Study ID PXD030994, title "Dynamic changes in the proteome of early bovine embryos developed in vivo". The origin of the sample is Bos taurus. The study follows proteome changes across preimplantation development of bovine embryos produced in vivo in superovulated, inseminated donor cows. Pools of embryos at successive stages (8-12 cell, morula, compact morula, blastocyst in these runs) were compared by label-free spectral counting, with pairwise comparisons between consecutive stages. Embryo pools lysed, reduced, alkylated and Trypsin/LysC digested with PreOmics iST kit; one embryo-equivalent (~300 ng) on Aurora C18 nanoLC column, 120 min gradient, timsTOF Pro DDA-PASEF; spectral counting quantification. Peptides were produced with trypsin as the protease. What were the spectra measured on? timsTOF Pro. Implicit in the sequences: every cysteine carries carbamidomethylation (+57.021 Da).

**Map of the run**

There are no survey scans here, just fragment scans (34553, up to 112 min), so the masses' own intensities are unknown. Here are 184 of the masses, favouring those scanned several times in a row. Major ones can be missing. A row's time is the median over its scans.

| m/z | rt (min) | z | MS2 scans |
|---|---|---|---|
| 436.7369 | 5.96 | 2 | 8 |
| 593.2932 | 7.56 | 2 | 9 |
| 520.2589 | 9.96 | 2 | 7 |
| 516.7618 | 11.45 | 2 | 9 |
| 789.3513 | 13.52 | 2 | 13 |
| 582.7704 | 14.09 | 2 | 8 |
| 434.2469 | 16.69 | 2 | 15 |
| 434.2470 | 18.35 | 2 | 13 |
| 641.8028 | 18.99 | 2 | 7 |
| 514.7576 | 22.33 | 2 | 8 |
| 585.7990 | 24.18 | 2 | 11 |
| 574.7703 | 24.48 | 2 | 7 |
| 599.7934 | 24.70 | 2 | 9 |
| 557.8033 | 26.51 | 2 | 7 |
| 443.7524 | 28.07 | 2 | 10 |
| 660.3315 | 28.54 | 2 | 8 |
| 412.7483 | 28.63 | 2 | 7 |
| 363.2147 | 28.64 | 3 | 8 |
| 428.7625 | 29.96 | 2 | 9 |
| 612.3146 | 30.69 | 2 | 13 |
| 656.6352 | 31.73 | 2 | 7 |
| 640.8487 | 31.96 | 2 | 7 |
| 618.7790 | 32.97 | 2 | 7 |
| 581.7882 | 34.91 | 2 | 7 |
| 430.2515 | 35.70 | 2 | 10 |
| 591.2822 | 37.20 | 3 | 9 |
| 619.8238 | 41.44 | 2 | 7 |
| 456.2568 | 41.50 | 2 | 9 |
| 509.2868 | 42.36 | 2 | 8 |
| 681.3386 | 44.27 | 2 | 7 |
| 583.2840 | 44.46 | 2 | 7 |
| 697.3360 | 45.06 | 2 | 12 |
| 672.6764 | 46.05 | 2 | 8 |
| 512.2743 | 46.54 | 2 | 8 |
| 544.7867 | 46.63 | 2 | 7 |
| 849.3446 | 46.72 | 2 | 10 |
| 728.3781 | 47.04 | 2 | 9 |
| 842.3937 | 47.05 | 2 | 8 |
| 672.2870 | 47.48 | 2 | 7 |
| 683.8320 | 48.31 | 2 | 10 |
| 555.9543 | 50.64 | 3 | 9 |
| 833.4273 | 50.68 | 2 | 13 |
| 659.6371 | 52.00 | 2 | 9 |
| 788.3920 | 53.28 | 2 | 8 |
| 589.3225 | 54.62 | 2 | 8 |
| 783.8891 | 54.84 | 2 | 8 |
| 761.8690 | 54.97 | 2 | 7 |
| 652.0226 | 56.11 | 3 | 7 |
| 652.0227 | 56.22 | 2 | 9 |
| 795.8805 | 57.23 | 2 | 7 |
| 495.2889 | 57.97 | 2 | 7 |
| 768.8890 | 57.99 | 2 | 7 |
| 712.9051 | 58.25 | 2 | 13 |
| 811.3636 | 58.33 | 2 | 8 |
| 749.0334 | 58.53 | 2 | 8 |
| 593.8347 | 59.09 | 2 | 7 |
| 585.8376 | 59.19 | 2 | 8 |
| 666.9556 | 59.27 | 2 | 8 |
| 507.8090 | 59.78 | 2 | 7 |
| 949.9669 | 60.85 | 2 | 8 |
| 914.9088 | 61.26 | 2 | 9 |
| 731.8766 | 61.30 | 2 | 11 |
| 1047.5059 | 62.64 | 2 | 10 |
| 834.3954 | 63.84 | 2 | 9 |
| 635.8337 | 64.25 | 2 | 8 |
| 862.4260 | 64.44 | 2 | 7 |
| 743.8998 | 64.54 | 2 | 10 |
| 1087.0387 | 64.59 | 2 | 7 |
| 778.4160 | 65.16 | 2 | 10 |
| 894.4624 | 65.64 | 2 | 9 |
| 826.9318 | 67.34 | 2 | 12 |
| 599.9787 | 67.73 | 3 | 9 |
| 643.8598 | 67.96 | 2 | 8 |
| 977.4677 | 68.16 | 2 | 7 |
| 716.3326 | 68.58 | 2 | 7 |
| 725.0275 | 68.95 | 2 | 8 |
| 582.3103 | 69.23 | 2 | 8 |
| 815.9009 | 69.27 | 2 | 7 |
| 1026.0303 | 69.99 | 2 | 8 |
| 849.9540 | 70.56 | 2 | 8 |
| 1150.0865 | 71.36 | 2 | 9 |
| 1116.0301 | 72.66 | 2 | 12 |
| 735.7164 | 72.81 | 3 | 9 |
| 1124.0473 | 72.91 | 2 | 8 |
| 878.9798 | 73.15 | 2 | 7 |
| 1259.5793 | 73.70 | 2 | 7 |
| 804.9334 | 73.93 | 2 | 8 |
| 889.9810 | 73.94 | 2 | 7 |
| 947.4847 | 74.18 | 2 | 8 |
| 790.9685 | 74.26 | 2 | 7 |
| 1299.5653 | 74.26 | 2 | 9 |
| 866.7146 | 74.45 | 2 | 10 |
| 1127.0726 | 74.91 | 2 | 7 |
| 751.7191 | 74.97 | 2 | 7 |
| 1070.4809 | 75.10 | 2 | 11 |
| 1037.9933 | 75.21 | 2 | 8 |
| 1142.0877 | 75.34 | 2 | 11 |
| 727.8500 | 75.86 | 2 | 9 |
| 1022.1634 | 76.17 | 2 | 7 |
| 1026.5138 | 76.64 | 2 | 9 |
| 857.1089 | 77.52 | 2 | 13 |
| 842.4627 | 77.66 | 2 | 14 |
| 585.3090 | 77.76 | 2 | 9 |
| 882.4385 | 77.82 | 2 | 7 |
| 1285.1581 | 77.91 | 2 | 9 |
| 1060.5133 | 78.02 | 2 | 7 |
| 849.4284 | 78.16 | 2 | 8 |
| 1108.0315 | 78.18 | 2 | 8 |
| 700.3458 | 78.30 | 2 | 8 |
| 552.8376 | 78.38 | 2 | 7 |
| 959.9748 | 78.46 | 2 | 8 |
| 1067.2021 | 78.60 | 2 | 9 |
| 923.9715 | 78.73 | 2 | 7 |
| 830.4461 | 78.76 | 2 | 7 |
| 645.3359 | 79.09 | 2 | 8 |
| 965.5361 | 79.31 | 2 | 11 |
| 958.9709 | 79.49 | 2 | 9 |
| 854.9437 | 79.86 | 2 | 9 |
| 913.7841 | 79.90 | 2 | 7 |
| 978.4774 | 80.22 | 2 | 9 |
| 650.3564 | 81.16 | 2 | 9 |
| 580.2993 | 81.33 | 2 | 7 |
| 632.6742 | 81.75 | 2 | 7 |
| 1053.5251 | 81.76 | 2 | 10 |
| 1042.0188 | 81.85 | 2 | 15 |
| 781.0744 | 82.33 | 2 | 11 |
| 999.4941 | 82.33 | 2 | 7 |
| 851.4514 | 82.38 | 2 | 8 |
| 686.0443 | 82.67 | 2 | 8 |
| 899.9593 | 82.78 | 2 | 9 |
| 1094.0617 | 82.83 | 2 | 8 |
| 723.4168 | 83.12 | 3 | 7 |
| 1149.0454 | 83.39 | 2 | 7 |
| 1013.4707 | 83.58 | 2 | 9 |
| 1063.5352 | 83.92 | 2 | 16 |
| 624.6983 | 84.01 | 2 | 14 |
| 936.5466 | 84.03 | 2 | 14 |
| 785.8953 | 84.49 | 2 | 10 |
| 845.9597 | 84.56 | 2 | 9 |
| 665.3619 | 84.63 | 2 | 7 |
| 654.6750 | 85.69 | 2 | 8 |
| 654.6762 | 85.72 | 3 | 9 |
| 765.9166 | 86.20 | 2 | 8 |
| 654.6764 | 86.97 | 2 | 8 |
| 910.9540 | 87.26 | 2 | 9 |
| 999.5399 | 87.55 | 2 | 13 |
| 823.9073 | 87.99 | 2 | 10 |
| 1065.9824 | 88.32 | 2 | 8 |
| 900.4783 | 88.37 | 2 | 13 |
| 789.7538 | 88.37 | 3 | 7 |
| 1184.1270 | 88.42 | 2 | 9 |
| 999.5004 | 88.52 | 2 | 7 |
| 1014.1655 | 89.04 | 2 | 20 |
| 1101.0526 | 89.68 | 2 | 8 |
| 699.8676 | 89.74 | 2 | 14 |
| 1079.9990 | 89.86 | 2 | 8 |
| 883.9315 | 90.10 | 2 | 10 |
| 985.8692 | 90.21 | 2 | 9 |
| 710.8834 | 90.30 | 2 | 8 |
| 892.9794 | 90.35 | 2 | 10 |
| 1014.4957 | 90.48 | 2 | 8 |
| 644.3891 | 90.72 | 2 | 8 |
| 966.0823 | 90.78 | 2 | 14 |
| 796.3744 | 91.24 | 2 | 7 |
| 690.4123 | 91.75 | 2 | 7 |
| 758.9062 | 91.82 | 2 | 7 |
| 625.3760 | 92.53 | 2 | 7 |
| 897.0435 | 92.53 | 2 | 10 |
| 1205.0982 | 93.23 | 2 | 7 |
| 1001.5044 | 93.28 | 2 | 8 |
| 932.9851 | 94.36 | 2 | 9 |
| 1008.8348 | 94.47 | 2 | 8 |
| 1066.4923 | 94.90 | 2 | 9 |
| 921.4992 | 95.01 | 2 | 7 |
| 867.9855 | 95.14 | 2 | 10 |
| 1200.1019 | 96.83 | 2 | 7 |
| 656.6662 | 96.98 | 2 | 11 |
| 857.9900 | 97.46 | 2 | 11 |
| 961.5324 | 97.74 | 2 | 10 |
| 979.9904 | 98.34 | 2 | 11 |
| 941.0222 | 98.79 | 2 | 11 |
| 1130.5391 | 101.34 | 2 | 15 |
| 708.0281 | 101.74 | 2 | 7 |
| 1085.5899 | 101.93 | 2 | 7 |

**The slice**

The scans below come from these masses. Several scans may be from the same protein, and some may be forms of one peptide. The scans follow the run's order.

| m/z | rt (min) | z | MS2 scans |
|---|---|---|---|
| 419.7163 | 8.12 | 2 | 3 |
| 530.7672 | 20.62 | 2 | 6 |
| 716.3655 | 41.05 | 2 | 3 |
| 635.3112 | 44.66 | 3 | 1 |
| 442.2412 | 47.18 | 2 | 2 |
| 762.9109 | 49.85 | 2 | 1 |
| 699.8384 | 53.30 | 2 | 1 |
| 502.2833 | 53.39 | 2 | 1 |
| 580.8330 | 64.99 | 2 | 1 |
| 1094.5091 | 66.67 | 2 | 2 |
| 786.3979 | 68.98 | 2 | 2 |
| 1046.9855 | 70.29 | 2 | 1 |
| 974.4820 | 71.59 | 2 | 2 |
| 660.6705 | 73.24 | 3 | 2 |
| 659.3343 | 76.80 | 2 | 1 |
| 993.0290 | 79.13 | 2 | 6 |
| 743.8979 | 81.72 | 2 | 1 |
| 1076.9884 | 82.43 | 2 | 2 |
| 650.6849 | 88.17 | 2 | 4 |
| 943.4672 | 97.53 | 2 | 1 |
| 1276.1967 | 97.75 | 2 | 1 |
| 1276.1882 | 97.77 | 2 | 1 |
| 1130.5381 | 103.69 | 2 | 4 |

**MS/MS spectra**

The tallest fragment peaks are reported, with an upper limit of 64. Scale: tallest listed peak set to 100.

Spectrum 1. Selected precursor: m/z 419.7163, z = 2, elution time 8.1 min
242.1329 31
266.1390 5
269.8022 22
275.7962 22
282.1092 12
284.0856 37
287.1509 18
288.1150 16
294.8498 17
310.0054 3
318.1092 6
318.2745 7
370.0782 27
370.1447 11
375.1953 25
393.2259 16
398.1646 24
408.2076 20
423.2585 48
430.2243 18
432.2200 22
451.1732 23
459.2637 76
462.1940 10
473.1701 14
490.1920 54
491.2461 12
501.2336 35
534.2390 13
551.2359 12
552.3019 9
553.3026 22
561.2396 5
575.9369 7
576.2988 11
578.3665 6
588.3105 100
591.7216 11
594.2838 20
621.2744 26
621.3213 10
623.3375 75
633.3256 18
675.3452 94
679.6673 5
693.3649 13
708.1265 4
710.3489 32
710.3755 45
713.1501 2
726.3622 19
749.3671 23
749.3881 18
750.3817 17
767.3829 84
ID: AGSAEYLK
Confidence: 99%
Assigned peaks: y7-H2O++ (375.1953); b5-H2O (398.1646); y3 (423.2585); y4 (552.3019); y5 (623.3375); y6 (710.3755); y7-H2O (749.3881); y7 (767.3829)

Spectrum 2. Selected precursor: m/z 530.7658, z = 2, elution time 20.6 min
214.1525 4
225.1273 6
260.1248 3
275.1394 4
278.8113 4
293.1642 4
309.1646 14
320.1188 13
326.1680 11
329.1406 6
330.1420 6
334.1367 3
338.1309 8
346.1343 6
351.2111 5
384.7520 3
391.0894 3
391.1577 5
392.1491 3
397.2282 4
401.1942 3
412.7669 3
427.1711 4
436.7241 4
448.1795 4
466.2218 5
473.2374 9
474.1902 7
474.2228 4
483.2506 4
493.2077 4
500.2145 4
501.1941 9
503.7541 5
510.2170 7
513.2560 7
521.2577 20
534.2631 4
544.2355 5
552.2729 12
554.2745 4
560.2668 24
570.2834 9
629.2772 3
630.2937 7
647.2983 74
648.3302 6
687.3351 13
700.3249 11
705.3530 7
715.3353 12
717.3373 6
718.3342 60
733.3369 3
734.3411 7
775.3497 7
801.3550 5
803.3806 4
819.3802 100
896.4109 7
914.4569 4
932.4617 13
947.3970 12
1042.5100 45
ID: QITASSYYK
Confidence: 99%
Assigned peaks: a2 (214.1525); internal-SSY-H2O (320.1188); b3-NH3 (326.1680); internal-SSY (338.1309); y3 (473.2374); b5-H2O (483.2506); internal-SSYY (501.1941); y4 (560.2668); b6-H2O (570.2834); y5 (647.2983); y6-H2O (700.3249); y6 (718.3342); y7 (819.3802); b8-H2O (896.4109); y8-H2O (914.4569); y8 (932.4617)

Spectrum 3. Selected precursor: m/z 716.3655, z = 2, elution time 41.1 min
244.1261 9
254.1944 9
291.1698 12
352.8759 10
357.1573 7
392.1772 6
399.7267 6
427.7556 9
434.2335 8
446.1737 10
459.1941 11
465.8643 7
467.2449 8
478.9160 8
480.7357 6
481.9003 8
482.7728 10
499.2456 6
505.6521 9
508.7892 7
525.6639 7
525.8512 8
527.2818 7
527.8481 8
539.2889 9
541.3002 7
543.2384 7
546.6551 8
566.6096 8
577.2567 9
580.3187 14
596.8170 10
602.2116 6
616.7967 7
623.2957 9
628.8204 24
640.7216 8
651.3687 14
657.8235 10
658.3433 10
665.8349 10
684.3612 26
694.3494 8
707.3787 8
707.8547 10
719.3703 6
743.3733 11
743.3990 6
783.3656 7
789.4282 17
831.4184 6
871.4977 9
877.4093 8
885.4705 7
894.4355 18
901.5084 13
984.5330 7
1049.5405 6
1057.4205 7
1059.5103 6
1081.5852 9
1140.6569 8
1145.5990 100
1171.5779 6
ID: TGQPM[Oxidation]IHIYLDK
Confidence: 90%
Assigned peaks: y2-H2O (244.1261); internal-YLD (392.1772); y10-NH3++ (628.8204); y5 (651.3687); y11++ (665.8349); prec-CH4SO++ (684.3612); prec-NH3++ (707.8547); b8-NH3 (877.4093); b8 (894.4355); y7 (901.5084); y9 (1145.5990)

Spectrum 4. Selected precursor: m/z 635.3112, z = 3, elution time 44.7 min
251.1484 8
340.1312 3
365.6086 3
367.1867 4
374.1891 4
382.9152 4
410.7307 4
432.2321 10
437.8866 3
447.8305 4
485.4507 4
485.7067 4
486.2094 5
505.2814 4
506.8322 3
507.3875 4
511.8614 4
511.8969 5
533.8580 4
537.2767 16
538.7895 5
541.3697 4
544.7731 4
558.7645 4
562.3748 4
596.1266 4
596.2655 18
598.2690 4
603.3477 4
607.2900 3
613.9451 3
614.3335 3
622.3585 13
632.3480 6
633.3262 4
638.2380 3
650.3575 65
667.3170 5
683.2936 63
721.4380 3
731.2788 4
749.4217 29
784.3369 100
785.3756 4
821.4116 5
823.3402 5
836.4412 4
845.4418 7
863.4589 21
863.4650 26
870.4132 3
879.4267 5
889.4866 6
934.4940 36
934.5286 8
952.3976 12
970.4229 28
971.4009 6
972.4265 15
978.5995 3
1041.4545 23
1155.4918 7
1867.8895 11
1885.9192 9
ID: LHQTGIVNAWTSGNYDK
Confidence: 99%
Assigned peaks: b2 (251.1484); b8++ (432.2321); y8++ (485.7067); b5 (537.2767); y5 (596.2655); a6 (622.3585); b6-H2O (632.3480); b6-NH3 (633.3262); b6 (650.3575); y6 (683.2936); b7 (749.4217); y7 (784.3369); b8-H2O (845.4418); b8 (863.4650); b16-H2O++ (870.4132); b16++ (879.4267); b9 (934.4940); y8-H2O (952.3976); y8 (970.4229); y9 (1041.4545); y10 (1155.4918)

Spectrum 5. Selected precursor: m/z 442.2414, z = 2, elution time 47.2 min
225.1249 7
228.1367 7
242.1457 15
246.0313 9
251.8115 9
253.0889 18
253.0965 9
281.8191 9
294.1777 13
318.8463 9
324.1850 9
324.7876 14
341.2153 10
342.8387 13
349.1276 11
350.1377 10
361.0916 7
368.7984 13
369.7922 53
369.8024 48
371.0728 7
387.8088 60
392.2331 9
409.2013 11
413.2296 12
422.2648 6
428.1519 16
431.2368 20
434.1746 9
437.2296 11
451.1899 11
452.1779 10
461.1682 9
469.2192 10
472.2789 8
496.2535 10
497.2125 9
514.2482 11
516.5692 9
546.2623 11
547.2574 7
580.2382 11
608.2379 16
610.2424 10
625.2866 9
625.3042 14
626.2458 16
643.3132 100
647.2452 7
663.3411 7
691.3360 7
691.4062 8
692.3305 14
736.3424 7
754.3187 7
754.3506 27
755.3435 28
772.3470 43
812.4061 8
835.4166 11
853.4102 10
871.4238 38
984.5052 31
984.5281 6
ID: NLPQHFK
Confidence: 85%
Assigned peaks: b2 (228.1367); y2 (294.1777); y3-H2O (413.2296); y3 (431.2368)

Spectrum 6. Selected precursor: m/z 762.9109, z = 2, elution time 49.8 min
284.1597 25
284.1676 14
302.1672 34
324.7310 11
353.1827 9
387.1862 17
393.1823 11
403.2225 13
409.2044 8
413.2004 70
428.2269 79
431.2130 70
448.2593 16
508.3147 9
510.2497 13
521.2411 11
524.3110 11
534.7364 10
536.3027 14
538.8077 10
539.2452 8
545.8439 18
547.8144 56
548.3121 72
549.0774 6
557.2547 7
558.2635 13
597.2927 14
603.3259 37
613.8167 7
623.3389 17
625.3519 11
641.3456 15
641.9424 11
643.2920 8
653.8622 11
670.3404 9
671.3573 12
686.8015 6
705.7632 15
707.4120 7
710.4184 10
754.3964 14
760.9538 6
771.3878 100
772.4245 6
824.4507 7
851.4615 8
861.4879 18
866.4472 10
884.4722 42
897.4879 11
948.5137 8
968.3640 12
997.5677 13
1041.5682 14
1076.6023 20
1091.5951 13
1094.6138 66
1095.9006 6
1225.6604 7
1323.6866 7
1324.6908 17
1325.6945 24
ID: SITEPIITLEGHSK
Confidence: 99%
Assigned peaks: b3-H2O (284.1597); b3 (302.1672); b4-H2O (413.2004); y4 (428.2269); b4 (431.2130); b5-H2O (510.2497); y10-H2O++ (538.8077); y5-H2O (539.2452); y10++ (547.8144); y10++ M+1 (548.3121); y5 (557.2547); y11-H2O++ (603.3259); b6-H2O (623.3389); b6 (641.3456); y12-H2O++ (653.8622); y6 (670.3404); prec-NH3++ (754.3964); y7 (771.3878); y8 (884.4722); y9 (997.5677); y10-H2O (1076.6023); y10 (1094.6138); y12 (1324.6908); y12 M+1 (1325.6945)

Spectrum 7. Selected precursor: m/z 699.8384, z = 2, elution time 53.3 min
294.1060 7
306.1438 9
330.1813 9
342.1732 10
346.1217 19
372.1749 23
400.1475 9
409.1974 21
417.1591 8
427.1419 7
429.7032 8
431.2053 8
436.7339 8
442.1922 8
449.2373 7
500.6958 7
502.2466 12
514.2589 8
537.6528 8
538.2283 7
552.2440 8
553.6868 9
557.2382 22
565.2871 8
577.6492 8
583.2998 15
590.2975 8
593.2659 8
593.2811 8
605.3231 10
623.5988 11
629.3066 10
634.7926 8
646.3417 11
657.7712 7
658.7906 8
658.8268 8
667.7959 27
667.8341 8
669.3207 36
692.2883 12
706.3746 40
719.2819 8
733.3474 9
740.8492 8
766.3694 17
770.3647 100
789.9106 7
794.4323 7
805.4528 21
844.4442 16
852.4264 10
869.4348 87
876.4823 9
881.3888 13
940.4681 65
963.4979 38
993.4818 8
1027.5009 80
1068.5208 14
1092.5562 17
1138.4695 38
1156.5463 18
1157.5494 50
ID: LEESAVTIM[Oxidation]FDK
Confidence: 99%
Assigned peaks: internal-EES (346.1217); b3 (372.1749); y3 (409.1974); internal-EESA (417.1591); y9++ (514.2589); y4-H2O (538.2283); y5-CH4SO (605.3231); b6 (629.3066); y11-NH3++ (634.7926); prec-CH4SO++ (667.8341); y5 (669.3207); y6-CH4SO (706.3746); y6 (770.3647); y7 (869.4348); y8 (940.4681); y9-CH4SO (963.4979); y9 (1027.5009); y10 (1156.5463)

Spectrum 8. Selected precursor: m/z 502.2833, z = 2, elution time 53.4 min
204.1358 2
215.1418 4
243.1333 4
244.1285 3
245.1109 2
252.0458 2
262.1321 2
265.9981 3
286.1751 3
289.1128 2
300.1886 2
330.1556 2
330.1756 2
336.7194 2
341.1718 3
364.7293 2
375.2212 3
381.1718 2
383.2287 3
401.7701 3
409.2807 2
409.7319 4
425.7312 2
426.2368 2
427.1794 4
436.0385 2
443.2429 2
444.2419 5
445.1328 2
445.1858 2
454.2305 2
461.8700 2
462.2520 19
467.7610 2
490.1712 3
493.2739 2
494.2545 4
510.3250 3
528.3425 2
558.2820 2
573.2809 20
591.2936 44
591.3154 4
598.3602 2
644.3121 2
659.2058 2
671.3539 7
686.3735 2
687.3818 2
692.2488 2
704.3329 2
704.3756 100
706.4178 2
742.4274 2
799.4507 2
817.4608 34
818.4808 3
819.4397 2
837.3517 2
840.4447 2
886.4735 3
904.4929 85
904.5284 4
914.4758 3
ID: VSILESLDK
Confidence: 99%
Assigned peaks: internal-LE (243.1333); y2-H2O (244.1285); y2-NH3 (245.1109); b3 (300.1886); y3 (375.2212); internal-SILE (443.2429); y4-H2O (444.2419); internal-ESLD (445.1858); y4 (462.2520); prec-H2O++ (493.2739); y5-H2O (573.2809); y5 (591.2936); y6 (704.3756); b7 (742.4274); y7-H2O (799.4507); y7 (817.4608); y8-H2O (886.4735); y8 (904.4929)

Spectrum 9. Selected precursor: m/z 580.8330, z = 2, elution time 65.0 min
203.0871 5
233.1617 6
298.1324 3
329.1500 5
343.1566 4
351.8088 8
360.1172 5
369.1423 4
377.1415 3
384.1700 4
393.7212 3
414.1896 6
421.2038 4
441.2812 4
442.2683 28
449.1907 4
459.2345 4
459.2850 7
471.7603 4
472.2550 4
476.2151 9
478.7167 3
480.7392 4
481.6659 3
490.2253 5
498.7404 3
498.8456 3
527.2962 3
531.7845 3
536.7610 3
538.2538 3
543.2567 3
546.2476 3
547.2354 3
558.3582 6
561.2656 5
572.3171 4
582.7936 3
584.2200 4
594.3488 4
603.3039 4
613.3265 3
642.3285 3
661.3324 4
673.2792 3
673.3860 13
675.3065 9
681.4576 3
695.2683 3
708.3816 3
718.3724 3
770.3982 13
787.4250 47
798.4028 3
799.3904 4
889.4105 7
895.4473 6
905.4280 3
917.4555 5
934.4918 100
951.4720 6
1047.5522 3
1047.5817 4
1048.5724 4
ID: LLFNDVQALK
Confidence: 99%
Assigned peaks: internal-DVQ (343.1566); internal-FND (377.1415); y4-H2O (441.2812); y4-NH3 (442.2683); y8-NH3++ (459.2345); y4 (459.2850); internal-LFND (490.2253); y5 (558.3582); prec-NH3++ (572.3171); b5 (603.3039); y6 (673.3860); y7-NH3 (770.3982); y7 (787.4250); y8-NH3 (917.4555); y8 (934.4918); y9 (1047.5817)

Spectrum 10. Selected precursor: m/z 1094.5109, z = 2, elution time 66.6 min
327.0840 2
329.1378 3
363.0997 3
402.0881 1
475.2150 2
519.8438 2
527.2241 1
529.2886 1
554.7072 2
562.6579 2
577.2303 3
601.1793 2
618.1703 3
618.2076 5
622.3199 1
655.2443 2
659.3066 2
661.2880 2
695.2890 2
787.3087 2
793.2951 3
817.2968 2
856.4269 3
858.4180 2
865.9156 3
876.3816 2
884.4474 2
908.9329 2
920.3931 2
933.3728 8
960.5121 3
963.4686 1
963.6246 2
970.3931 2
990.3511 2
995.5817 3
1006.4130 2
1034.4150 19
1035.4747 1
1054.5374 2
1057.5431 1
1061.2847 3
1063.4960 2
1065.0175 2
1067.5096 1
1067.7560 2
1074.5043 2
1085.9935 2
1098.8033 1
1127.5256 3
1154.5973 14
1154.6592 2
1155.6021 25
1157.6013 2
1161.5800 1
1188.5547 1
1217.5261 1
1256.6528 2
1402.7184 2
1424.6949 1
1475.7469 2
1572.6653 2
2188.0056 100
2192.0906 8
ID: AAGEECPAFTPPGGETLDQLK
Confidence: 90%
Assigned peaks: b4 (329.1378); y10++ (529.2886); b6 (618.2076); y16++ (865.9156); b9 (933.3728); y9 (960.5121); b10 (1034.4150); y10 (1057.5431); prec-NH3++ (1085.9935); y11 (1154.5973); y13 (1402.7184); b16 (1572.6653); prec (2188.0056)

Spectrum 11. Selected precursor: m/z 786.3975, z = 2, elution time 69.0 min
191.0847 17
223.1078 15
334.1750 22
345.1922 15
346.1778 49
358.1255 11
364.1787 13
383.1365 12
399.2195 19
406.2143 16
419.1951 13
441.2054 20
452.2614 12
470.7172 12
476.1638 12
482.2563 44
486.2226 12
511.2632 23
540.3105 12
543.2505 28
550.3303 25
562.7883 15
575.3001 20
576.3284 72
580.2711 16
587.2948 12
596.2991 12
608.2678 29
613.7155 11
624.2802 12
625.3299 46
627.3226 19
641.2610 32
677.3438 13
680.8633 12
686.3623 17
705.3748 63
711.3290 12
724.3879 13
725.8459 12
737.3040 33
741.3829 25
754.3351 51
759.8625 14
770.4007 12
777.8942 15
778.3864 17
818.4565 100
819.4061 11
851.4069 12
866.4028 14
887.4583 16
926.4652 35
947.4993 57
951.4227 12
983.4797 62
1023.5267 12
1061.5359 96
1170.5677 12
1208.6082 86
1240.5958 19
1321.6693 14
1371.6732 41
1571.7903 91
ID: LSYFNELETINTK
Confidence: 99%
Assigned peaks: b3-H2O (346.1778); b3 (364.1787); y5 (576.3284); y10-NH3++ (596.2991); b5-NH3 (608.2678); y6 (705.3748); b6-NH3 (737.3040); b6 (754.3351); y7 (818.4565); y8 (947.4993); y9 (1061.5359); y10 (1208.6082); y11 (1371.6732); prec (1571.7903)

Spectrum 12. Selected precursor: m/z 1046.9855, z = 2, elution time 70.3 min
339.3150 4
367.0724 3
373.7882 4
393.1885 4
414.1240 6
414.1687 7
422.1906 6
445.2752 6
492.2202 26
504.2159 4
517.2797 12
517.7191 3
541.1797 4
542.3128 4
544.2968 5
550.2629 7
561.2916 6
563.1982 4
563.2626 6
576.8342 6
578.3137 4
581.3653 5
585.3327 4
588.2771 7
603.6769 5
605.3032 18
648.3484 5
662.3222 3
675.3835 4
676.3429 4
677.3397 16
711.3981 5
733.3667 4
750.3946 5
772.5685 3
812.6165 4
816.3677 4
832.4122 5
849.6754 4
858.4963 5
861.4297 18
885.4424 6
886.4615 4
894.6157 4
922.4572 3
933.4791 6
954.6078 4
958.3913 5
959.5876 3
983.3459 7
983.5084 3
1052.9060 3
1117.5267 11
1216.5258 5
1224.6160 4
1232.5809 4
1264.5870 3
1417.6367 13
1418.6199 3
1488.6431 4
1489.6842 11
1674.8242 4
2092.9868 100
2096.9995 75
ID: CFLAIAGQDGEVDAEELQK
Confidence: 90%
Assigned peaks: a3 (393.1885); internal-FLAI (445.2752); b4 (492.2202); y10-H2O++ (550.2629); b5 (605.3032); a6 (648.3484); b6 (676.3429); b7 (733.3667); y7 (832.4122); b8 (861.4297); y10 (1117.5267); y11 (1232.5809); y13 (1417.6367); prec (2092.9868)

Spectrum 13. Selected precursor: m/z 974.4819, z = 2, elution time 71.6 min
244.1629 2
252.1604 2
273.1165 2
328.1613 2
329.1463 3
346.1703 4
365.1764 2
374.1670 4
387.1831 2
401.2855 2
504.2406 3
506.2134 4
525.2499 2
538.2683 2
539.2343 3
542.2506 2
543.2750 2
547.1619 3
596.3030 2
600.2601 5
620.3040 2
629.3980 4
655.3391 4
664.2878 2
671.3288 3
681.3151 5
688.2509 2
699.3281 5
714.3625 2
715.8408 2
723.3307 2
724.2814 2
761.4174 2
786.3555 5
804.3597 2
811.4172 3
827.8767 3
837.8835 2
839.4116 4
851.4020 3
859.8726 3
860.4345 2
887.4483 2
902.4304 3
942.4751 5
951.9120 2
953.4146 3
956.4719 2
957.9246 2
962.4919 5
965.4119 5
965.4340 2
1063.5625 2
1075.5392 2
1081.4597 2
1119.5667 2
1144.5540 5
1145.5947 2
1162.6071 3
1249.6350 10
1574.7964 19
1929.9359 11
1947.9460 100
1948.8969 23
ID: TGNTPEVSTVDAM[Oxidation]LDLIR
Confidence: 90%
Assigned peaks: b3 (273.1165); a4 (346.1703); b4 (374.1670); internal-TVDA (387.1831); y3 (401.2855); b6 (600.2601); y5 (629.3980); a7 (671.3288); b7-H2O (681.3151); b7 (699.3281); b8 (786.3555); y8 (962.4919); y10-NH3 (1145.5947); y10 (1162.6071); y11 (1249.6350); y14 (1574.7964); prec (1947.9460)

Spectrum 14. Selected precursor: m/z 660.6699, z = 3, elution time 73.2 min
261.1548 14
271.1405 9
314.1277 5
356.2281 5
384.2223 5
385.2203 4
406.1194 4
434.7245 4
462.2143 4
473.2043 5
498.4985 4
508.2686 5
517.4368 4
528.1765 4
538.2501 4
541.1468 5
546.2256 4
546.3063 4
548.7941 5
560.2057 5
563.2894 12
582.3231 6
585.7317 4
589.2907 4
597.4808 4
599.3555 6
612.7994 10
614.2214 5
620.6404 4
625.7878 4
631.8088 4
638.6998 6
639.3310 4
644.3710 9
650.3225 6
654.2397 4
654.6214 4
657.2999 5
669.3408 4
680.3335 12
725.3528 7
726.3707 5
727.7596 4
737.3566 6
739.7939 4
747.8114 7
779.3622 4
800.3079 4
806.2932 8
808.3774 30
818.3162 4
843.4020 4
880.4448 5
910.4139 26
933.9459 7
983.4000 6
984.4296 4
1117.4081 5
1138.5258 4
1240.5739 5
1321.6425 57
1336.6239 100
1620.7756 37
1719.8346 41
ID: LFVGNLPTDITEDDFKR
Confidence: 90%
Assigned peaks: b2 (261.1548); internal-VGNL (384.2223); b6 (644.3710); internal-PTDITE (657.2999); y5 (680.3335); y12++ (725.3528); y7 (910.4139); y16++ (933.9459); y9 (1138.5258); y11 (1336.6239); y14 (1620.7756); y15 (1719.8346)

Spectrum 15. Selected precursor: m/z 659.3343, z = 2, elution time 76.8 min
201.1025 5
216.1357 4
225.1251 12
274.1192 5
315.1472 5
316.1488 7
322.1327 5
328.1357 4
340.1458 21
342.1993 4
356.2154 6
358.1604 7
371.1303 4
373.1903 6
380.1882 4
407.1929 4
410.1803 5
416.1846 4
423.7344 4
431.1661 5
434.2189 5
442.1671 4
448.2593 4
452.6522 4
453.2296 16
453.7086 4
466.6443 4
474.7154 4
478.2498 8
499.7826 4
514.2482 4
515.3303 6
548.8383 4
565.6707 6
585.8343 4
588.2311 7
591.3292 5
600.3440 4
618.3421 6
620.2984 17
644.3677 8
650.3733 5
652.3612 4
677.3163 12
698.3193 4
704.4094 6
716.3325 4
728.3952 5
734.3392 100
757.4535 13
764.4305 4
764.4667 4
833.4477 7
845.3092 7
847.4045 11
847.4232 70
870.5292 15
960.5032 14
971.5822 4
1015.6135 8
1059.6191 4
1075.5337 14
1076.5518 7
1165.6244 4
ID: ELDLLGGWTDAK
Confidence: 99%
Assigned peaks: b2-H2O (225.1251); y3-NH3 (316.1488); b3-H2O (340.1458); internal-LDL (342.1993); b3 (358.1604); y4 (434.2189); b4-H2O (453.2296); y5 (620.2984); y6 (677.3163); y7-H2O (716.3325); y7 (734.3392); y8 (847.4232); y9 (960.5032); y10 (1075.5337)

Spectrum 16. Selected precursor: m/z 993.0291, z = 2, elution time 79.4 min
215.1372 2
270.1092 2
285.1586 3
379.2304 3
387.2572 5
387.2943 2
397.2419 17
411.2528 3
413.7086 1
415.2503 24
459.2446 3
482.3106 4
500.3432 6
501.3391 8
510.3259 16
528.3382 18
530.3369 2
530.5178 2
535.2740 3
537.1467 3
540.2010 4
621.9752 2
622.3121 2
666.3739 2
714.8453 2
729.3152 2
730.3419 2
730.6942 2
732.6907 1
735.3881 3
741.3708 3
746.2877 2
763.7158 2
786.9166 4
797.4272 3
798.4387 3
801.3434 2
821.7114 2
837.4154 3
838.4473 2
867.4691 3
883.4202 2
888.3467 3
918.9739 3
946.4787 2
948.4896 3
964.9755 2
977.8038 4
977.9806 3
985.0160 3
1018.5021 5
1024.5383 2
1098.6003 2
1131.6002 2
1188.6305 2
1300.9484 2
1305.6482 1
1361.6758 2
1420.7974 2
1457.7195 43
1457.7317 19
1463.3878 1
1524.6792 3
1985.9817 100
ID: TVTLIPGDGIGPEISAAVM[Oxidation]K
Confidence: 90%
Assigned peaks: internal-PGD (270.1092); a4 (387.2572); b4-H2O (397.2419); b4 (415.2503); a5 (500.3432); b5-H2O (510.3259); b5 (528.3382); y6 (622.3121); y7 (735.3881); b8 (797.4272); y10 (1018.5021); y11 (1131.6002); y12 (1188.6305); y15 (1457.7317)

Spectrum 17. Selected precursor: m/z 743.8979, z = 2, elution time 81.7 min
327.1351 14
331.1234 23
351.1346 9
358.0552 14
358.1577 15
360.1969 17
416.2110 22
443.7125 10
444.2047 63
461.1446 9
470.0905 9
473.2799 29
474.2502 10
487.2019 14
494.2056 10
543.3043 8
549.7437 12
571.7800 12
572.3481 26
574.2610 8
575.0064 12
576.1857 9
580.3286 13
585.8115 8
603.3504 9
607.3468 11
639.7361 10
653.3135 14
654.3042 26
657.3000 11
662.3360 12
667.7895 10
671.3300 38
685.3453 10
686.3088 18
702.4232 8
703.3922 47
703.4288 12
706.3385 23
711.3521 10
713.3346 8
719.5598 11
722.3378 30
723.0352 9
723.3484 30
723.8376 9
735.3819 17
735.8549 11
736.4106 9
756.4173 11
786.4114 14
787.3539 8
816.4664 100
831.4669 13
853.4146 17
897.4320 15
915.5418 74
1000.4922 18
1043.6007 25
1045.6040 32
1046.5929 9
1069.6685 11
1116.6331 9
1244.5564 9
ID: DTNIQVLMVLGAGR
Confidence: 99%
Assigned peaks: b3 (331.1234); y4 (360.1969); a4 (416.2110); b4 (444.2047); y5 (473.2799); y6 (572.3481); b6-H2O (653.3135); b6-NH3 (654.3042); b6 (671.3300); y7 (703.3922); prec-NH3++ (735.3819); y8 (816.4664); b8-H2O (897.4320); y9 (915.5418); y10 (1043.6007)

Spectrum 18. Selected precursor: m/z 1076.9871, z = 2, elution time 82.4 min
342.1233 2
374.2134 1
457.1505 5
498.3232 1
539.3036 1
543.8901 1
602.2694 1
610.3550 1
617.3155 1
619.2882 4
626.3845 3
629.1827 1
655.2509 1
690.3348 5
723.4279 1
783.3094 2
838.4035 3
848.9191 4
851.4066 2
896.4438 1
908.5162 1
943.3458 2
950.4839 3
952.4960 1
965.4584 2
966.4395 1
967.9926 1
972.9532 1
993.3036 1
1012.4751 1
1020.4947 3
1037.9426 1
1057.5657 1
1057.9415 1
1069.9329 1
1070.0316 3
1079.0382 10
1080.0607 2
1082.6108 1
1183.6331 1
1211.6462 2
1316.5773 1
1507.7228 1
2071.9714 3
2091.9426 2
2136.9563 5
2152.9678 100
ID: DPEDPTQCFLLFANQTEK
Confidence: 90%
Assigned peaks: b3 (342.1233); b4 (457.1505); y5-NH3 (602.2694); y5 (619.2882); b6 (655.2509); y6 (690.3348); b7 (783.3094); y14++ (848.9191); b8 (943.3458); y8 (950.4839); b11 (1316.5773); prec (2152.9678)

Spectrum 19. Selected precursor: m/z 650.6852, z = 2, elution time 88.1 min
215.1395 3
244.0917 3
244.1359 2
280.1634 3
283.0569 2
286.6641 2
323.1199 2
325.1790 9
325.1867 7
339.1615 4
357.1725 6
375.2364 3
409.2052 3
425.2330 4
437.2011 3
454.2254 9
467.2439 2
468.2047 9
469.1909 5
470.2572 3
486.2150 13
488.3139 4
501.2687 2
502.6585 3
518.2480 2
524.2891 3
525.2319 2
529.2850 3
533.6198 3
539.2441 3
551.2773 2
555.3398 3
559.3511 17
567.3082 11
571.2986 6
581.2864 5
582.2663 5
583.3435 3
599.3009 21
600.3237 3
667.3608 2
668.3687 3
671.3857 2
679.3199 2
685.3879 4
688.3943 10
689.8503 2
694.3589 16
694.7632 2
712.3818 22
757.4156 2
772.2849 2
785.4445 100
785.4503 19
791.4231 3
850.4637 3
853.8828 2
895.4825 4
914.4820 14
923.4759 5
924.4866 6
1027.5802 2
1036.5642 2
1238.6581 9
ID: no reliable match

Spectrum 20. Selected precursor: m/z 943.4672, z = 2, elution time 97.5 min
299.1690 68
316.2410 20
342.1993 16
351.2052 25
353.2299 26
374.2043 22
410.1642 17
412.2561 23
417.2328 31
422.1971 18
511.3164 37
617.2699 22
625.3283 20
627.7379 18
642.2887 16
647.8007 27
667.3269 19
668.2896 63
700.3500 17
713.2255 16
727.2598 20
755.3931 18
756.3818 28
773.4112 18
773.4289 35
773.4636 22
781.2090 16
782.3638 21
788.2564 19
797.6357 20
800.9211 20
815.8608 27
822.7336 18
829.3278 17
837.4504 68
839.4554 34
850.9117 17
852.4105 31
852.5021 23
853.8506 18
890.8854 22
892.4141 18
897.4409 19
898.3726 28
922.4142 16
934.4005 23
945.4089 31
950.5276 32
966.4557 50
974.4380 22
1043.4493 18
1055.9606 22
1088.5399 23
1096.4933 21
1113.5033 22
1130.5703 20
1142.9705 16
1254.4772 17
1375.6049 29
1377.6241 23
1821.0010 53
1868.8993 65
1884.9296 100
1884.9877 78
ID: GQILVDFFNALSDATM[Oxidation]K
Confidence: 90%
Assigned peaks: b3 (299.1690); b4 (412.2561); b5 (511.3164); y6 (668.2896); b7-H2O (755.3931); b7-NH3 (756.3818); b7 (773.4112); y15++ (850.9117); y8 (852.4105); y9 (966.4557); b10-NH3 (1088.5399); y10-NH3 (1096.4933); y10 (1113.5033); y12 (1375.6049)

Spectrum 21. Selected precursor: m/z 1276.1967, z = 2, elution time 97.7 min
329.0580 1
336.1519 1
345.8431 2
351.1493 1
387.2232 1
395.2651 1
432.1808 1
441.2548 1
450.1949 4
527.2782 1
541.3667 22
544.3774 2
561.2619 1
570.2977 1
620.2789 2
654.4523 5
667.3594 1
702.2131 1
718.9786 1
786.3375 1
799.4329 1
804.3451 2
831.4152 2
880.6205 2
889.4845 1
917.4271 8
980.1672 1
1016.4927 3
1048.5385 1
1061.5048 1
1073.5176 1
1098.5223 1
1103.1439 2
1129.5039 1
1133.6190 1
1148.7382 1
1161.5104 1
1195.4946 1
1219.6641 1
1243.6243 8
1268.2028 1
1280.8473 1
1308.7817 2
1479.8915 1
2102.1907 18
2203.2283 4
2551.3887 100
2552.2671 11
ID: NAYTPQEIVGGIPDSELLLPALLK
Confidence: 90%
Assigned peaks: internal-AYT (336.1519); internal-LLPA (395.2651); b4-H2O (432.1808); b4 (450.1949); y5 (541.3667); y6 (654.4523); b7-H2O (786.3375); b7 (804.3451); y8 (880.6205); b8 (917.4271); b9 (1016.4927); b10 (1073.5176); b12 (1243.6243); y12 (1308.7817); y20 (2102.1907); y21 (2203.2283); prec (2551.3887)

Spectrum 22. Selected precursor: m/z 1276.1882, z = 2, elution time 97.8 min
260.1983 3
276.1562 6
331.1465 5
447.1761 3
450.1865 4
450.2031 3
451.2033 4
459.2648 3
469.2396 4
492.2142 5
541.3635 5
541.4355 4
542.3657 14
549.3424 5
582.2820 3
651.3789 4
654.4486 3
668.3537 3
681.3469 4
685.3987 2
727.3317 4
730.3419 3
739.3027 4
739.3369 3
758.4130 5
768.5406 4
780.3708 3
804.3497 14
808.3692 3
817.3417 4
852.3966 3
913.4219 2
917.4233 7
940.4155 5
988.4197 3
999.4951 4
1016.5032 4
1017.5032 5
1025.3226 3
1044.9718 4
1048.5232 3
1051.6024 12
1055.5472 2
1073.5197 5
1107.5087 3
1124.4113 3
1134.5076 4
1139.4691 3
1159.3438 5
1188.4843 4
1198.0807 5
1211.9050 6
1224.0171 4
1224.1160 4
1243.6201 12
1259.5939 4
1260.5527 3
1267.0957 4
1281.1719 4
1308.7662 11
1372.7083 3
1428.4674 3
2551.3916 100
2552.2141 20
Same precursor as scan 21 and at about the same time. The peaks in common include that scan's b7, b8, b9, b10, b12, y5, y6 and y12.
ID: NAYTPQEIVGGIPDSELLLPALLK
Confidence: 90%
Assigned peaks: y2 (260.1983); b4 (450.2031); y5 (541.3635); y6 (654.4486); b7 (804.3497); b8 (917.4233); b9 (1016.5032); y20++ (1051.6024); b10 (1073.5197); b12 (1243.6201); y12 (1308.7662); prec (2551.3916)

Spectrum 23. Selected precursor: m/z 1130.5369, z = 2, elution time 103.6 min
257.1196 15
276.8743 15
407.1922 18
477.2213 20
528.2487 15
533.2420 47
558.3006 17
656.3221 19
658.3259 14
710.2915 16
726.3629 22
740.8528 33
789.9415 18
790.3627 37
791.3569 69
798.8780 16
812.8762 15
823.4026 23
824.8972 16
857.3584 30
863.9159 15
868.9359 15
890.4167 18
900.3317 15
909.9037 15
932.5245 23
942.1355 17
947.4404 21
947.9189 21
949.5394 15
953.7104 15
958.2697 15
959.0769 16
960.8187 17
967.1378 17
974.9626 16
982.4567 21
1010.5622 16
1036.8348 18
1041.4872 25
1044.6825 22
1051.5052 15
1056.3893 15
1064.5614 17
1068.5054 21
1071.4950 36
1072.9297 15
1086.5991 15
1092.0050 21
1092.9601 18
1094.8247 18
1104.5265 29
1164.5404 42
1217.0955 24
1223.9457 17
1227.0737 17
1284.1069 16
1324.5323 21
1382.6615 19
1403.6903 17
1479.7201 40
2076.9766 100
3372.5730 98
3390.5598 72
ID: no confident match

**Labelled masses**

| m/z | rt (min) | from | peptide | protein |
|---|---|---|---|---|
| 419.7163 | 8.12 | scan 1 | AGSAEYLK | MFGE8 |
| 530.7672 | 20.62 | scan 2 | QITASSYYK | MFGE8 |
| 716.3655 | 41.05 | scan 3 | TGQPM[Oxidation]IHIYLDK | EWSR1 |
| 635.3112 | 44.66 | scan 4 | LHQTGIVNAWTSGNYDK | MFGE8 |
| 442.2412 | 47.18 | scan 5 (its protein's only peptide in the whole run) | NLPQHFK | BCAR3 (rests on one peptide) |
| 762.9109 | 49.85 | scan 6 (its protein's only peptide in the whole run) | SITEPIITLEGHSK | CORO6 (rests on one peptide) |
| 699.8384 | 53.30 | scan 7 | LEESAVTIM[Oxidation]FDK | MAT2B |
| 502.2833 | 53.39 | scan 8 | VSILESLDK | PRKAR1A |
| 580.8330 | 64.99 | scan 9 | LLFNDVQALK | PLEC |
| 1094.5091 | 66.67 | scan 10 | AAGEECPAFTPPGGETLDQLK | TIGAR |
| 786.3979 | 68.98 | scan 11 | LSYFNELETINTK | COG3 |
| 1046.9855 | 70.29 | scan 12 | CFLAIAGQDGEVDAEELQK | GCA |
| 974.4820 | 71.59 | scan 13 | TGNTPEVSTVDAM[Oxidation]LDLIR | SLC1A1 |
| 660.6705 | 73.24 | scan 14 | LFVGNLPTDITEDDFKR | PSPC1 |
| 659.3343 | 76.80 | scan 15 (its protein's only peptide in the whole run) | ELDLLGGWTDAK | SH3BP4 (rests on one peptide) |
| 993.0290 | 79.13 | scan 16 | TVTLIPGDGIGPEISAAVM[Oxidation]K | IDH3A |
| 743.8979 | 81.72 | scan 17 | DTNIQVLMVLGAGR | PRMT5 |
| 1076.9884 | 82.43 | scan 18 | DPEDPTQCFLLFANQTEK | CYB5R1 |
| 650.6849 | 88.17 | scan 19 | unknown | - |
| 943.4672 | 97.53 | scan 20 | GQILVDFFNALSDATM[Oxidation]K | SLC1A1 |
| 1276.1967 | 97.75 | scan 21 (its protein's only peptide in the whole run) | NAYTPQEIVGGIPDSELLLPALLK | GALNS (rests on one peptide) |
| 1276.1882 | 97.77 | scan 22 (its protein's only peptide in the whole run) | NAYTPQEIVGGIPDSELLLPALLK | GALNS (rests on one peptide) |
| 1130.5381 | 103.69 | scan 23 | unknown | - |

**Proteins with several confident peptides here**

- Scans 1, 2 and 4: 3 peptides of Lactadherin (MFGE8, Q95114). These scans cover residues 147-163, 188-195 and 285-293 of its 427 residues.
- Scans 13 and 20: 2 peptides of Excitatory amino acid transporter 3 (SLC1A1, Q95135). These scans cover residues 130-147 and 233-249 of its 524 residues.